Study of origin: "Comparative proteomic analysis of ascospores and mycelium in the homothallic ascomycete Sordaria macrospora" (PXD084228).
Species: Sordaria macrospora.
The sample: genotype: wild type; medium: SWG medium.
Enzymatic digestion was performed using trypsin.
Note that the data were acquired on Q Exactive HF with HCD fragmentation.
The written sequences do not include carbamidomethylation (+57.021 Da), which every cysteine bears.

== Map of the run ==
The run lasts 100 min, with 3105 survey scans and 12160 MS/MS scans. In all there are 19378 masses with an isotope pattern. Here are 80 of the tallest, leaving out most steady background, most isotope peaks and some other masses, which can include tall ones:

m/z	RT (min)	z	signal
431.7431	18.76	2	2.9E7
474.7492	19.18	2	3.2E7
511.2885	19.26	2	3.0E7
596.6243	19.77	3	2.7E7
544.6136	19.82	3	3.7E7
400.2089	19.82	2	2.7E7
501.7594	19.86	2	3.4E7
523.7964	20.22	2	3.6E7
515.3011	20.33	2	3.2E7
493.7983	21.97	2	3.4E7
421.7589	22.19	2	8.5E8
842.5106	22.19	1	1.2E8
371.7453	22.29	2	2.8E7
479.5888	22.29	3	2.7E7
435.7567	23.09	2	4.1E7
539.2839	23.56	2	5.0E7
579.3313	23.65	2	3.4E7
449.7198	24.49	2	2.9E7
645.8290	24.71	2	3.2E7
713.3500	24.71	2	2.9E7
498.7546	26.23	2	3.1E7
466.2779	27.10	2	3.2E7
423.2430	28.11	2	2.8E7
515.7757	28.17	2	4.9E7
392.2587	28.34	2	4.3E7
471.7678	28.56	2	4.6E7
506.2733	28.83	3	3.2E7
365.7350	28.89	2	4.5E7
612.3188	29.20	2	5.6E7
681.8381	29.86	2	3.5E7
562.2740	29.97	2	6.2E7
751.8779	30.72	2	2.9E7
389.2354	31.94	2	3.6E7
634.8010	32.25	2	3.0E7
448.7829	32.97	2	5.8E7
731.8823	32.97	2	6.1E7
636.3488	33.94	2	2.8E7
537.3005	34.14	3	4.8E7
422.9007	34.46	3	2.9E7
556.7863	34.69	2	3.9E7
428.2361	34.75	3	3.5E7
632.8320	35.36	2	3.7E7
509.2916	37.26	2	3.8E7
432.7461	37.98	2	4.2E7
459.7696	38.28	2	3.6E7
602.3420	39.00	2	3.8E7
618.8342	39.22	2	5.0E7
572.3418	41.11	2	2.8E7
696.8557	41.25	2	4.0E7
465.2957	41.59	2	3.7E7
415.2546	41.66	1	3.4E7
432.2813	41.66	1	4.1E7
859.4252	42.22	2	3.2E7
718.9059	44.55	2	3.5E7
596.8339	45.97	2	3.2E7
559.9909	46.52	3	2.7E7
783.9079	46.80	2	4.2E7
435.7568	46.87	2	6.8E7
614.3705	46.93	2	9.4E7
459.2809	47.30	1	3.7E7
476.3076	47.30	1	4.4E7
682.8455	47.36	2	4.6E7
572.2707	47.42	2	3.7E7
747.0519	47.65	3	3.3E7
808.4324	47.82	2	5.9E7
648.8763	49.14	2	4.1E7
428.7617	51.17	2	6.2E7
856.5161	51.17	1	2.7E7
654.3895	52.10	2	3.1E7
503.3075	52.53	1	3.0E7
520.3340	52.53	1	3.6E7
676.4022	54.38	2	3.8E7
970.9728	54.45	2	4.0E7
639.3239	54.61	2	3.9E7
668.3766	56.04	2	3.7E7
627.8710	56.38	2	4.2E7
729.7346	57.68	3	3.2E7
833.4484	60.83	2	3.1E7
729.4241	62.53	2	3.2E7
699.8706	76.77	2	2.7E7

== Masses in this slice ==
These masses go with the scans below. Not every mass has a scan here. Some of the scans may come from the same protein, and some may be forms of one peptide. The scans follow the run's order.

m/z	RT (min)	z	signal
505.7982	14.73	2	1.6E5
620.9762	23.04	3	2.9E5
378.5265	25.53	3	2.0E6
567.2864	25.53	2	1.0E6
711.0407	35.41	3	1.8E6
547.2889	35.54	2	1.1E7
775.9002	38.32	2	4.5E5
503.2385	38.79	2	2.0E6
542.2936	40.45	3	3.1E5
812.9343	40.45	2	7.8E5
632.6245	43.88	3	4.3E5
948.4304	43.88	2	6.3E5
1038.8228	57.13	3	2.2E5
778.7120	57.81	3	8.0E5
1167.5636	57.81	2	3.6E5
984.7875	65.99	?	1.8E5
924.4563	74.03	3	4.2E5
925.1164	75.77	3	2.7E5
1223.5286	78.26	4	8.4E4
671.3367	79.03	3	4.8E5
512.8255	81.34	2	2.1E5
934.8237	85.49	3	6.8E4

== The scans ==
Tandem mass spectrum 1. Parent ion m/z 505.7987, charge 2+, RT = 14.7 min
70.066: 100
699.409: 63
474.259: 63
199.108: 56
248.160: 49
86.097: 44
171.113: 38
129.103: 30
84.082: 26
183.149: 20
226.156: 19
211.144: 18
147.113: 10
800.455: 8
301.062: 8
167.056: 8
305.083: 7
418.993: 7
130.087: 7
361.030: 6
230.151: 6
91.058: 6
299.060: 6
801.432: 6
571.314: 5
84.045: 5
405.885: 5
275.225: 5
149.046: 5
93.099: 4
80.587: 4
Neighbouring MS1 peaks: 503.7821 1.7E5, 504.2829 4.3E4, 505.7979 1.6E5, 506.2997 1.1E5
Proposed peptide: LPTPKPETK (almost certain, 99%)
Protein: NADH:ubiquinone oxidoreductase 30kDa subunit domain-containing protein (SMACR_00656, A0A8S8ZT10)
Identified fragments:
70.066,immonium P
84.045,immonium E-H2O
84.082,immonium K-NH3
86.097,immonium L/I
129.103,y1-H2O
130.087,y1-NH3
147.113,y1
171.113,internal PT-CO
183.149,a2
199.108,internal PT
211.144,b2
226.156,internal PK
230.151,y2-H2O
248.160,y2
474.259,y4
699.409,y6
800.455,y7

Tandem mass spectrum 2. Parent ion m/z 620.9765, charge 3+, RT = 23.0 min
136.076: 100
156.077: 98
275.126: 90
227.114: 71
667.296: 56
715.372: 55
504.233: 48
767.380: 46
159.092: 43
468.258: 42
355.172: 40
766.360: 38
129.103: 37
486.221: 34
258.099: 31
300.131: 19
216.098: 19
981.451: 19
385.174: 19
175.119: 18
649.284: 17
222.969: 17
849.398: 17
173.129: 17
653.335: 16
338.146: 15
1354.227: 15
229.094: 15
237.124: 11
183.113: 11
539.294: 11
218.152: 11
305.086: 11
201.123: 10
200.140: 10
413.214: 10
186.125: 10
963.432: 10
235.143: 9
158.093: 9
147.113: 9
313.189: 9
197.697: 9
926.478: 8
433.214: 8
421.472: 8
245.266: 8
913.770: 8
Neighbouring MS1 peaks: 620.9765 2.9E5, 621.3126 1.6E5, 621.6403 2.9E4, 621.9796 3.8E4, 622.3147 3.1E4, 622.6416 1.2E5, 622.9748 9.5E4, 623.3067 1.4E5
Proposed peptide: HHQTYVTNLNNALQAH (almost certain, 99%)
Protein: Superoxide dismutase (SMACR_03915, A0A8S9A464)
Identified fragments:
136.076,immonium Y
156.077,y1
173.129,internal VT-CO
183.113,internal VT-H2O
201.123,internal VT
216.098,internal TN
227.114,y2
229.094,internal NN
275.126,b2
300.131,internal NNA
313.189,internal ALQ
338.146,y3-NH3
355.172,y3
385.174,b3-H2O
413.214,internal LNNA
468.258,y4
486.221,b4-H2O
504.233,b4
539.294,y5
649.284,b5-H2O
653.335,y6
667.296,b5
766.360,b6
767.380,y7
849.398,b7-H2O
981.451,b8

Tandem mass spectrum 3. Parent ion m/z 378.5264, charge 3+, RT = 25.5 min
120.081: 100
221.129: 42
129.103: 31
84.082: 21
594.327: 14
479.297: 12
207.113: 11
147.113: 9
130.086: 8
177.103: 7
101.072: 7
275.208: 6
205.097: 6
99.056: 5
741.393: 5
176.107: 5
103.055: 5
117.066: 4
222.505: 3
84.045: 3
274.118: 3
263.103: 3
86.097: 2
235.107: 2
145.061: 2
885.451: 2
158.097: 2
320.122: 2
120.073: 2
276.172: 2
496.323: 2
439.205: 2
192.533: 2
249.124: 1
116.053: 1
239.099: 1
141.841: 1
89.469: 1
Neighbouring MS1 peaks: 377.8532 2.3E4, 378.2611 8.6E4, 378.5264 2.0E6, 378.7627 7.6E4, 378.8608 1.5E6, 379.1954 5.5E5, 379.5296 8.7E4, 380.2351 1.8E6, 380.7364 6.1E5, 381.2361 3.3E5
Proposed peptide: TFGSFDGFKK (almost certain, 99%)
Protein: Superoxide dismutase (SMACR_03915, A0A8S9A464)
Identified fragments:
84.082,immonium K-NH3
117.066,internal GS-CO
120.081,immonium F
129.103,y1-H2O
130.086,y1-NH3
145.061,internal GS
147.113,y1
177.103,internal FG-CO
205.097,internal FG
207.113,internal SF-CO
221.129,a2
235.107,internal SF
249.124,b2
263.103,internal FD
275.208,y2
276.172,internal FK
320.122,internal FDG
479.297,y4
594.327,y5
741.393,y6
885.451,y8

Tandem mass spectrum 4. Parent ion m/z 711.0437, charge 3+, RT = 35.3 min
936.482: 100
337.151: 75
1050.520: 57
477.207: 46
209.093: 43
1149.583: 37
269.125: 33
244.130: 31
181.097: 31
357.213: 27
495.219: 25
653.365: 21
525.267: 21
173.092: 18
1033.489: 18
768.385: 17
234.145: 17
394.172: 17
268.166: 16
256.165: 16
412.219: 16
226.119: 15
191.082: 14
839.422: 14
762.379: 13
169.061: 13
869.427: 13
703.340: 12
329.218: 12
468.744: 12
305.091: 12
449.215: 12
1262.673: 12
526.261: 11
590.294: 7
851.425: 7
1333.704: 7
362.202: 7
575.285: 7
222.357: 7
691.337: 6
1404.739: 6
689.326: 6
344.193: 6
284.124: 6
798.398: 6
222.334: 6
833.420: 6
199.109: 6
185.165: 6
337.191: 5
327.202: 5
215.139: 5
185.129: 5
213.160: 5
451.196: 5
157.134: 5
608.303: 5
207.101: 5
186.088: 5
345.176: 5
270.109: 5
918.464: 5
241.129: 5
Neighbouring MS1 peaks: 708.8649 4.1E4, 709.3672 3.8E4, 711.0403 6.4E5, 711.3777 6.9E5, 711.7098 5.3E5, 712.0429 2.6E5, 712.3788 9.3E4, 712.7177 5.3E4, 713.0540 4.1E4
Proposed peptide: EPQGTLTAALVNPADKYQSK (almost certain, 99%)
Protein: NADH:ubiquinone oxidoreductase 30kDa subunit domain-containing protein (SMACR_00656, A0A8S8ZT10)
Identified fragments:
157.134,internal AL-CO
173.092,y3-NH3++
185.129,internal AL
185.165,internal LV-CO
186.088,internal QG
199.109,a2
209.093,b2-H2O
213.160,internal LV
215.139,internal TL
226.119,internal PQ
234.145,y2
244.130,internal DK
256.165,internal AAL
284.124,internal PAD
327.202,internal LVN
337.151,b3-H2O
344.193,y3-H2O
345.176,y3-NH3
357.213,internal LTAA
362.202,y3
394.172,b4-H2O
412.219,internal PADK
468.744,y8++
495.219,b5-H2O
525.267,y4
575.285,internal PADKY
608.303,b6-H2O
653.365,y5
703.340,internal PADKYQ
768.385,y6
798.398,b8
839.422,y7
851.425,b9-H2O
869.427,b9
918.464,y8-H2O
936.482,y8
1033.489,y9-NH3
1050.520,y9
1149.583,y10
1262.673,y11
1333.704,y12
1404.739,y13

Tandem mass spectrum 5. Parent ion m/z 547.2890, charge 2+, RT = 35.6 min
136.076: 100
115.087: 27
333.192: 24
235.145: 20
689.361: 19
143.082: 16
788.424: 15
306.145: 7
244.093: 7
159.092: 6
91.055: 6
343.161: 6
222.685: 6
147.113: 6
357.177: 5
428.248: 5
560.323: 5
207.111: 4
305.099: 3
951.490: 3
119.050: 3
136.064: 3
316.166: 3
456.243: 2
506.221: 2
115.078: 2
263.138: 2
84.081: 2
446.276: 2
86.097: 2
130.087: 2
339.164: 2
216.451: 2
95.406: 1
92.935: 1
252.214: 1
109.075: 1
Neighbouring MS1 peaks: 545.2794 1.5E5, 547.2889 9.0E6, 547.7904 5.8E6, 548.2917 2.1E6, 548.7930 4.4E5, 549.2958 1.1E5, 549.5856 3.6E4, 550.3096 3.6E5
Proposed peptide: AAYVENIWK (almost certain, 99%)
Protein: Superoxide dismutase (SMACR_03915, A0A8S9A464)
Identified fragments:
84.081,immonium K-NH3
86.097,immonium L/I
115.087,a2
130.087,y1-NH3
136.076,immonium Y
143.082,b2
147.113,y1
159.092,immonium W
235.145,internal YV-CO
244.093,internal EN
263.138,internal YV
306.145,b3
316.166,y2-NH3
333.192,y2
339.164,internal ENI-H2O
343.161,internal VEN
357.177,internal ENI
446.276,y3
456.243,internal VENI
506.221,internal YVEN
560.323,y4
689.361,y5
788.424,y6
951.490,y7

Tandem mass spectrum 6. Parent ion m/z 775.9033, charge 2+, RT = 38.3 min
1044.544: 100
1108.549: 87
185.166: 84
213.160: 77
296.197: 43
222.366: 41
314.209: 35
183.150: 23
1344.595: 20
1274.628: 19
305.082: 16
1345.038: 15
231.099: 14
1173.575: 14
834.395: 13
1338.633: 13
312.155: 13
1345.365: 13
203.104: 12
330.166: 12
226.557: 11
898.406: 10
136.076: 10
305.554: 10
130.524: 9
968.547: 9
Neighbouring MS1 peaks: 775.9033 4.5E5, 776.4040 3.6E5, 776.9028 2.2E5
Proposed peptide: IVTEPLEM(ox)TQAFR (more likely than not, 70%)
Protein: NADH:ubiquinone oxidoreductase 30kDa subunit domain-containing protein (SMACR_00656, A0A8S8ZT10), if the peptide is right
Identified fragments:
185.166,a2
203.104,internal TE-CO
213.160,b2
231.099,internal TE
296.197,b3-H2O
312.155,internal VTE-H2O
314.209,b3
330.166,internal VTE
898.406,y7
1044.544,y9-CH4SO
1108.549,y9
1338.633,y11

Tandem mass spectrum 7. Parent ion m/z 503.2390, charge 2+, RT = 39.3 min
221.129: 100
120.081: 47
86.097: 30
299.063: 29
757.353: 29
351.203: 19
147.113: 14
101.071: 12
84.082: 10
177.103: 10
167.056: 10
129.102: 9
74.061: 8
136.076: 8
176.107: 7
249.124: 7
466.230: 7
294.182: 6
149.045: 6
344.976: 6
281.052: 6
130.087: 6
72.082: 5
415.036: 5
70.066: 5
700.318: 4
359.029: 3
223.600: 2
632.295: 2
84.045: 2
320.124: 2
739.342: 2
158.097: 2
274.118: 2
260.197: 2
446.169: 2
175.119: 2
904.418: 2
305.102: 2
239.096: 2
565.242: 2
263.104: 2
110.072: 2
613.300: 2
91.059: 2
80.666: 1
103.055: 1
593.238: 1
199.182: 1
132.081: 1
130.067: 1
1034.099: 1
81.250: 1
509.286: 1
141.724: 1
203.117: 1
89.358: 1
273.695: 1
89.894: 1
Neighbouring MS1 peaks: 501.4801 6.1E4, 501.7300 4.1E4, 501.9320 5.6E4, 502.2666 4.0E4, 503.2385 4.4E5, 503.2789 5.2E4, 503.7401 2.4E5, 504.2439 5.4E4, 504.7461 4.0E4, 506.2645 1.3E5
Compared with scan 3, the neutral mass is about 128.09 Da lighter. Recurring here: scan 3's b2 and y1. Moved by the same mass: scan 3's y4 to 351.203 (y3 here), y5 to 466.230 (y4 here), y6 to 613.300 (y5 here), y8 to 757.353 (y7 here).
Proposed peptide: TFGSFDGFK (almost certain, 99%)
Protein: Superoxide dismutase (SMACR_03915, A0A8S9A464)
Identified fragments:
74.061,a1
84.082,immonium K-NH3
120.081,immonium F
129.102,y1-H2O
130.087,y1-NH3
147.113,y1
221.129,a2
249.124,b2
263.104,internal FD
294.182,y2
320.124,internal FDG
351.203,y3
466.230,y4
613.300,y5
739.342,y7-H2O
757.353,y7
904.418,y8

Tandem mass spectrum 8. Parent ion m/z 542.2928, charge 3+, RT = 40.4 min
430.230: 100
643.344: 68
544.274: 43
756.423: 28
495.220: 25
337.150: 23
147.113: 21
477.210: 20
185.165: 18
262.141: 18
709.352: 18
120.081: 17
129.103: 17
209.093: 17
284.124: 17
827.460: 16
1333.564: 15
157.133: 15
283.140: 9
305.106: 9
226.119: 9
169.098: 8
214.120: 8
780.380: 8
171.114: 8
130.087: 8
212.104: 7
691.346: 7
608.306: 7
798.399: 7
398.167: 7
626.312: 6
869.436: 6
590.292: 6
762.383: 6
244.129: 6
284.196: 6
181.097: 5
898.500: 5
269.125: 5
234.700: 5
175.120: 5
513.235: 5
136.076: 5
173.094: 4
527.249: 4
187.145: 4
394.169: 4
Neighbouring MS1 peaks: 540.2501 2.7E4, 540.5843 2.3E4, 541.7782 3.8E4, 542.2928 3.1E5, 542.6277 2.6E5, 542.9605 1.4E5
Compared with scan 4, the neutral mass is about 506.25 Da lighter. Shared peaks include that scan's b8 and b9. Shifted by that mass: scan 4's y5 to 147.113 (y1 here), y8 to 430.230 (y4 here), y9 to 544.274 (y5 here), y10 to 643.344 (y6 here), y11 to 756.423 (y7 here).
Proposed peptide: EPQGTLTAALVNPADK (almost certain, 99%)
Protein: NADH:ubiquinone oxidoreductase 30kDa subunit domain-containing protein (SMACR_00656, A0A8S8ZT10)
Identified fragments:
129.103,y1-H2O
130.087,y1-NH3
147.113,y1
169.098,internal PA
173.094,internal TA
209.093,b2-H2O
212.104,internal NP
214.120,internal VN
226.119,internal PQ
244.129,y2-H2O
262.141,y2
283.140,internal PQG
284.124,internal PAD
284.196,internal ALV
337.150,b3-H2O
394.169,b4-H2O
398.167,internal NPAD
430.230,y4
495.220,b5-H2O
513.235,b5
527.249,y5-NH3
544.274,y5
608.306,b6-H2O
626.312,b6
643.344,y6
709.352,b7-H2O
756.423,y7
780.380,b8-H2O
798.399,b8
827.460,y8
869.436,b9
898.500,y9

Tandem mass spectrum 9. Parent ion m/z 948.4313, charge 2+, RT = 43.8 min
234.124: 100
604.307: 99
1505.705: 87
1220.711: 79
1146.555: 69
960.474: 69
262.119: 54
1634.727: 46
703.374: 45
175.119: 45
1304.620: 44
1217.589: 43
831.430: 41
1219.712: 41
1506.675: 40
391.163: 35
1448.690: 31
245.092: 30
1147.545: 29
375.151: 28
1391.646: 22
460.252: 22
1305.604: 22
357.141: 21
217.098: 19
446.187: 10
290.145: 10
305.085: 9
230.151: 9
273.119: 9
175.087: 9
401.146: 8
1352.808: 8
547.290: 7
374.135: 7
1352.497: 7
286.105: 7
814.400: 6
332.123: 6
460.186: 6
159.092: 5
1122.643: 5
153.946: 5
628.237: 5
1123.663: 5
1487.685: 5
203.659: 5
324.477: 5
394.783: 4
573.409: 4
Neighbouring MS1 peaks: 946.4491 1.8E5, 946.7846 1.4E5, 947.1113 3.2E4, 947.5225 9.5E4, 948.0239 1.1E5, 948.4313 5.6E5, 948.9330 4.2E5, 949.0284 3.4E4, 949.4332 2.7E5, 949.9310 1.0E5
Proposed peptide: NFEGGSSAWEQVGSGIDR (almost certain, 99%)
Protein: NADH:ubiquinone oxidoreductase 30kDa subunit domain-containing protein (SMACR_00656, A0A8S8ZT10)
Identified fragments:
159.092,immonium W
175.119,y1
234.124,a2
245.092,b2-NH3
262.119,b2
273.119,y2-NH3
290.145,y2
374.135,b3-NH3
391.163,b3
460.252,y4
547.290,y5
604.307,y6
703.374,y7
814.400,y8-NH3
831.430,y8
960.474,y9
1146.555,y10
1217.589,y11
1304.620,y12
1391.646,y13
1448.690,y14
1487.685,y15-H2O
1505.705,y15
1634.727,y16

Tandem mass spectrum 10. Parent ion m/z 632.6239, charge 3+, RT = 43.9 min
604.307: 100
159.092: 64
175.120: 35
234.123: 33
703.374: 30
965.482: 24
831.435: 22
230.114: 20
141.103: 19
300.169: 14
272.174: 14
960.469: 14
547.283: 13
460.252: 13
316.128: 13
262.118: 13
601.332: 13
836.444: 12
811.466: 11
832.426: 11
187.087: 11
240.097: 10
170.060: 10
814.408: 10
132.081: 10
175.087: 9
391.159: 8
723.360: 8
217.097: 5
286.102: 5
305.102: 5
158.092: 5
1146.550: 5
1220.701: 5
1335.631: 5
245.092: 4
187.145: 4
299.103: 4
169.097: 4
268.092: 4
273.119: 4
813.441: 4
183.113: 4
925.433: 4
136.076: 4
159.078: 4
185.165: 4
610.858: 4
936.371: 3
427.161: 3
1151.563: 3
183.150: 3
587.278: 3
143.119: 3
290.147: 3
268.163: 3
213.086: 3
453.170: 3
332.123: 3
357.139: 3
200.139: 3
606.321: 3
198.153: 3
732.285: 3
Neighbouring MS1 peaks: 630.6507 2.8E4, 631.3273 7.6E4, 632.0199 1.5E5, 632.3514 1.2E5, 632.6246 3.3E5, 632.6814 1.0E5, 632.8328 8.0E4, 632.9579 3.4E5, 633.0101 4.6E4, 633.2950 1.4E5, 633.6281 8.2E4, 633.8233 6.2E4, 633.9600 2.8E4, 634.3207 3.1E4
Same neutral mass as scan 9, at another charge and at about the same time. Shared peaks include scan 9's y2, y4, y5, y6, y7, y8, y9 and y10.
Proposed peptide: NFEGGSSAWEQVGSGIDR (almost certain, 99%)
Protein: NADH:ubiquinone oxidoreductase 30kDa subunit domain-containing protein (SMACR_00656, A0A8S8ZT10)
Identified fragments:
158.092,y1-NH3
159.078,internal SA
159.092,immonium W
175.120,y1
234.123,a2
245.092,b2-NH3
262.118,b2
273.119,y2-NH3
290.147,y2
316.128,internal WE
391.159,b3
460.252,y4
547.283,y5
587.278,y6-NH3
604.307,y6
703.374,y7
732.285,b8-H2O
814.408,y8-NH3
831.435,y8
936.371,b9
960.469,y9
1146.550,y10

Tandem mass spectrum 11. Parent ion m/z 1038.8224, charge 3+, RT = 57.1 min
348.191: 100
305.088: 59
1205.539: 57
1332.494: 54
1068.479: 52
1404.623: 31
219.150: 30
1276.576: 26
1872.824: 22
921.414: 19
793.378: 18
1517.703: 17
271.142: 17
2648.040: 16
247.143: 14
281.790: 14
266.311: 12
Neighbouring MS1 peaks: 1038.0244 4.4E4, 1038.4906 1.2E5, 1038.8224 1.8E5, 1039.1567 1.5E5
Proposed peptide: SIFVGNVDYSASPEEIQAHFQSCGSINR selected as M+2 (more likely than not, 75%) or SIFVGN(deam)VDYSASPEEIQAHFQSCGSINR selected as M+1 (less likely, 10%)
A deamidated peptide is hard to tell from a heavier isotope of the unmodified one.
Protein: RRM domain-containing protein (SMACR_06118, A0A8S9A0B1)
Identified fragments under the best match:
247.143,internal FV
305.088,internal SCG
348.191,b3
921.414,y8
1068.479,y9
1205.539,y10
1276.576,y11
1404.623,y12
1517.703,y13

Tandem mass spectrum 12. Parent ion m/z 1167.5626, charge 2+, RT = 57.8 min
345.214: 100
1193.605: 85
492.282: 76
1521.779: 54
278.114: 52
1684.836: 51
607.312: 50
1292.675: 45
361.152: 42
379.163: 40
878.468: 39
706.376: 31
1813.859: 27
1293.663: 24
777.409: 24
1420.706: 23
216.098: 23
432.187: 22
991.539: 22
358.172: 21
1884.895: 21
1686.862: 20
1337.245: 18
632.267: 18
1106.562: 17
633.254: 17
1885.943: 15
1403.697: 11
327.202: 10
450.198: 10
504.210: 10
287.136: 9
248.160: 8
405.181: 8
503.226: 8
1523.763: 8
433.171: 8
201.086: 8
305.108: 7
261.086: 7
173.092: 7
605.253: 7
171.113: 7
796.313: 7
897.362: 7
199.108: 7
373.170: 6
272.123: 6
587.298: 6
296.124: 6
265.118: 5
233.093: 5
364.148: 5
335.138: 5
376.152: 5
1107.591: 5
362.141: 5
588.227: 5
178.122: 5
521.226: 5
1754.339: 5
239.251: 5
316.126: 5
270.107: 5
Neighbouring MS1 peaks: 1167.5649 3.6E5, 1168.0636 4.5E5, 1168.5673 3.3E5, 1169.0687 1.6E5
Proposed peptide: YNTAAEYTQVSDITAVDFPTK (almost certain, 99%)
Protein: NADH:ubiquinone oxidoreductase 30kDa subunit domain-containing protein (SMACR_00656, A0A8S8ZT10)
Identified fragments:
171.113,internal AV
173.092,internal TA
199.108,internal PT
201.086,internal AE
216.098,internal NT
248.160,y2
261.086,b2-NH3
265.118,internal YT
272.123,internal AAE
278.114,b2
287.136,internal NTA
327.202,y3-H2O
345.214,y3
358.172,internal NTAA
361.152,b3-H2O
362.141,b3-NH3
364.148,internal AEY
373.170,internal TAAE
379.163,b3
432.187,b4-H2O
433.171,b4-NH3
450.198,b4
492.282,y4
503.226,b5-H2O
504.210,b5-NH3
521.226,b5
607.312,y5
632.267,b6-H2O
633.254,b6-NH3
706.376,y6
777.409,y7
796.313,b7-NH3
878.468,y8
897.362,b8-NH3
991.539,y9
1106.562,y10
1193.605,y11
1292.675,y12
1403.697,y13-NH3
1420.706,y13
1521.779,y14
1684.836,y15
1813.859,y16
1884.895,y17

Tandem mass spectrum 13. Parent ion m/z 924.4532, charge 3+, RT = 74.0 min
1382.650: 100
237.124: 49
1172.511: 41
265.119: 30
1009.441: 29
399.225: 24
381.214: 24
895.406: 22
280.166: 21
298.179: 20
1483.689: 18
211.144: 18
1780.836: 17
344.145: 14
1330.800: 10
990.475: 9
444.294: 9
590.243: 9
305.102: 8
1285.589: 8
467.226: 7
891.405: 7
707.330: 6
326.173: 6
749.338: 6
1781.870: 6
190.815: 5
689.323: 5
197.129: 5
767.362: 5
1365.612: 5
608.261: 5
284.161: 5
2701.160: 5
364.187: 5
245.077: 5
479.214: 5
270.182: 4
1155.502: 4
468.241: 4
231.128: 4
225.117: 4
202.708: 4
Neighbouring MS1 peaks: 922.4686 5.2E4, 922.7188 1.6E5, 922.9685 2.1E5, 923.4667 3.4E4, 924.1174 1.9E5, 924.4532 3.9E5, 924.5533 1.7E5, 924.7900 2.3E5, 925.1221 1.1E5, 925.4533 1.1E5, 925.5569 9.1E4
Proposed peptide: TYVDEVSPVPSITPLYNGANWYER selected as M+1 (almost certain, 99%)
Protein: NADH:ubiquinone oxidoreductase 30kDa subunit domain-containing protein (SMACR_00656, A0A8S8ZT10)
Identified fragments:
197.129,internal PV
211.144,internal PL
237.124,a2
245.077,internal DE
265.119,b2
280.166,internal PSI-H2O
284.161,internal VSP
298.179,internal PSI
344.145,internal VDE
364.187,b3
381.214,internal SPVP
399.225,internal PSIT
467.226,y3
479.214,b4
590.243,b5-H2O
608.261,b5
689.323,b6-H2O
707.330,b6
749.338,y5-H2O
767.362,y5
891.405,b8
895.406,y7
990.475,b9
1009.441,y8
1155.502,y9-NH3
1172.511,y9
1285.589,y10
1365.612,y11-NH3
1382.650,y11
1483.689,y12
1780.836,y15

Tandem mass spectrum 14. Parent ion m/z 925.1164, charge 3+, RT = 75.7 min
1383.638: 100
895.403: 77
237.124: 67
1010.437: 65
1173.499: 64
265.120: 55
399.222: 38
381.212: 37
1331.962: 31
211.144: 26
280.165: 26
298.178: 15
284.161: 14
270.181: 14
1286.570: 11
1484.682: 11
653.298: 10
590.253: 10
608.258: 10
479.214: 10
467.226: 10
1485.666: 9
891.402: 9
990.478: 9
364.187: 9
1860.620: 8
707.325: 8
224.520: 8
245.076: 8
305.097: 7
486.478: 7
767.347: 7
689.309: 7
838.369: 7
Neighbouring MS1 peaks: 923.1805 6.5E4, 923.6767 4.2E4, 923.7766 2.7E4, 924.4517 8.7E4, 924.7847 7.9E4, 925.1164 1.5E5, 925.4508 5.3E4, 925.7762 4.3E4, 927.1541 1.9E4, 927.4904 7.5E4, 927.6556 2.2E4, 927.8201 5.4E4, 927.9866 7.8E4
Proposed peptide: TYVDEVSPVPSITPLYN(deam)GANWYER selected as M+2 (highly likely, 90%)
Protein: NADH:ubiquinone oxidoreductase 30kDa subunit domain-containing protein (SMACR_00656, A0A8S8ZT10)
Identified fragments:
211.144,internal PL
237.124,a2
245.076,internal DE
265.120,b2
280.165,internal PSI-H2O
284.161,internal VSP
298.178,internal PSI
364.187,b3
381.212,internal SPVP
399.222,internal PSIT
467.226,y3
479.214,b4
608.258,b5
653.298,y4
689.309,b6-H2O
707.325,b6
767.347,y5
891.402,b8
895.403,y7
990.478,b9
1010.437,y8
1173.499,y9
1286.570,y10
1383.638,y11
1484.682,y12

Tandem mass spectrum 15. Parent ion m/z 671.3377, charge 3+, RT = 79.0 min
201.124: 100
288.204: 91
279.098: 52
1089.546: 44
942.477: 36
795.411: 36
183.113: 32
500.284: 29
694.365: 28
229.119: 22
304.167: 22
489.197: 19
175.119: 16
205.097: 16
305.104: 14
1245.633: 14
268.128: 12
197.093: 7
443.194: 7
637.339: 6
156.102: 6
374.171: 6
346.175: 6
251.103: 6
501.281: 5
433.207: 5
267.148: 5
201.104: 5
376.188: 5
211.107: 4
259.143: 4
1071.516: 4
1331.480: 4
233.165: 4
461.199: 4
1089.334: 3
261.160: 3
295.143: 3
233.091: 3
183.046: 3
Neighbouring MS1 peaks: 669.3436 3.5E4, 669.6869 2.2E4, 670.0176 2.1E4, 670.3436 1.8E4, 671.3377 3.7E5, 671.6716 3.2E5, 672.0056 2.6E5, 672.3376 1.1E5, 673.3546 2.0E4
Proposed peptide: EVYDLFGVFFTGHPDLR (almost certain, 99%)
Protein: NADH:ubiquinone oxidoreductase 30kDa subunit domain-containing protein (SMACR_00656, A0A8S8ZT10)
Identified fragments:
175.119,y1
201.124,a2
205.097,internal FG
211.107,b2-H2O
229.119,b2
233.165,internal LF-CO
251.103,internal YD-CO
261.160,internal LF
267.148,internal FF-CO
279.098,internal YD
288.204,y2
295.143,internal FF
304.167,internal FGV
374.171,b3-H2O
376.188,internal DLF
433.207,internal DLFG
489.197,b4-H2O
500.284,y4
637.339,y5
694.365,y6
795.411,y7
942.477,y8
1089.546,y9
1245.633,y11

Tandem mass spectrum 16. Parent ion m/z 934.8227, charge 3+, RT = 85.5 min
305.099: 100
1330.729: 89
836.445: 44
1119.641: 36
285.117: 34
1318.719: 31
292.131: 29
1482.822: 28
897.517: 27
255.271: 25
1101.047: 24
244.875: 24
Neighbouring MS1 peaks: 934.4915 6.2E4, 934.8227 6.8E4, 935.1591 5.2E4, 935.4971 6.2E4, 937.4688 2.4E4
Proposed peptide: GYAYVEFTEPNLVAQALVLNESVFK selected as M+1 (about even, 55%)
Protein: RRM domain-containing protein (SMACR_06118, A0A8S9A0B1), if the peptide is right
Identified fragments:
292.131,b3
836.445,y7
1119.641,y10
1318.719,y12

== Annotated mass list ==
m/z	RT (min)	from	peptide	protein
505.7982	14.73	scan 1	LPTPKPETK	NADH:ubiquinone oxidoreductase 30kDa subunit domain-containing protein (A0A8S8ZT10)
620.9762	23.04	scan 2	HHQTYVTNLNNALQAH	Superoxide dismutase (A0A8S9A464)
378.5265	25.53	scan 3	TFGSFDGFKK	Superoxide dismutase (A0A8S9A464)
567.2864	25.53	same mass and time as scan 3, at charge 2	TFGSFDGFKK	Superoxide dismutase (A0A8S9A464)
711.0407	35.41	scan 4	EPQGTLTAALVNPADKYQSK	NADH:ubiquinone oxidoreductase 30kDa subunit domain-containing protein (A0A8S8ZT10)
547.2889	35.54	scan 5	AAYVENIWK	Superoxide dismutase (A0A8S9A464)
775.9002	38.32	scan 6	IVTEPLEM(ox)TQAFR (uncertain)	NADH:ubiquinone oxidoreductase 30kDa subunit domain-containing protein (A0A8S8ZT10), if the peptide is right
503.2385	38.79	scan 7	TFGSFDGFK	Superoxide dismutase (A0A8S9A464)
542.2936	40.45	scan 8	EPQGTLTAALVNPADK	NADH:ubiquinone oxidoreductase 30kDa subunit domain-containing protein (A0A8S8ZT10)
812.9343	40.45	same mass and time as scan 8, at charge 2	EPQGTLTAALVNPADK	NADH:ubiquinone oxidoreductase 30kDa subunit domain-containing protein (A0A8S8ZT10)
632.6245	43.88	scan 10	NFEGGSSAWEQVGSGIDR	NADH:ubiquinone oxidoreductase 30kDa subunit domain-containing protein (A0A8S8ZT10)
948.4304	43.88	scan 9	NFEGGSSAWEQVGSGIDR	NADH:ubiquinone oxidoreductase 30kDa subunit domain-containing protein (A0A8S8ZT10)
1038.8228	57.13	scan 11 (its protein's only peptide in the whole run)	SIFVGNVDYSASPEEIQAHFQSCGSINR selected as M+2 (uncertain)	RRM domain-containing protein (A0A8S9A0B1) (rests on one peptide)
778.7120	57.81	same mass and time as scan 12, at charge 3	YNTAAEYTQVSDITAVDFPTK	NADH:ubiquinone oxidoreductase 30kDa subunit domain-containing protein (A0A8S8ZT10)
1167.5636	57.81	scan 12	YNTAAEYTQVSDITAVDFPTK	NADH:ubiquinone oxidoreductase 30kDa subunit domain-containing protein (A0A8S8ZT10)
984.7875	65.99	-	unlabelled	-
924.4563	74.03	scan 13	TYVDEVSPVPSITPLYNGANWYER selected as M+1	NADH:ubiquinone oxidoreductase 30kDa subunit domain-containing protein (A0A8S8ZT10)
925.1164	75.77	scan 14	TYVDEVSPVPSITPLYN(deam)GANWYER selected as M+2	NADH:ubiquinone oxidoreductase 30kDa subunit domain-containing protein (A0A8S8ZT10)
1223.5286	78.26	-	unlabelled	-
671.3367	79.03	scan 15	EVYDLFGVFFTGHPDLR	NADH:ubiquinone oxidoreductase 30kDa subunit domain-containing protein (A0A8S8ZT10)
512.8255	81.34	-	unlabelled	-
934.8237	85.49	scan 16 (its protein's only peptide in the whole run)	GYAYVEFTEPNLVAQALVLNESVFK selected as M+1 (uncertain)	RRM domain-containing protein (A0A8S9A0B1), if the peptide is right (rests on one peptide)

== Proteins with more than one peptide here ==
- Scans 1, 4, 8, 9, 10, 12, 13, 14 and 15: 7 peptides of NADH:ubiquinone oxidoreductase 30kDa subunit domain-containing protein (SMACR_00656, A0A8S8ZT10). These scans cover residues 56-75, 122-142, 165-205, 252-269 and 276-284 of its 289 residues. Scan 6 may belong here too.
- Scans 2, 3, 5 and 7: 4 peptides of Superoxide dismutase (SMACR_03915, A0A8S9A464). These scans cover residues 62-77, 137-146 and 213-221 of its 247 residues.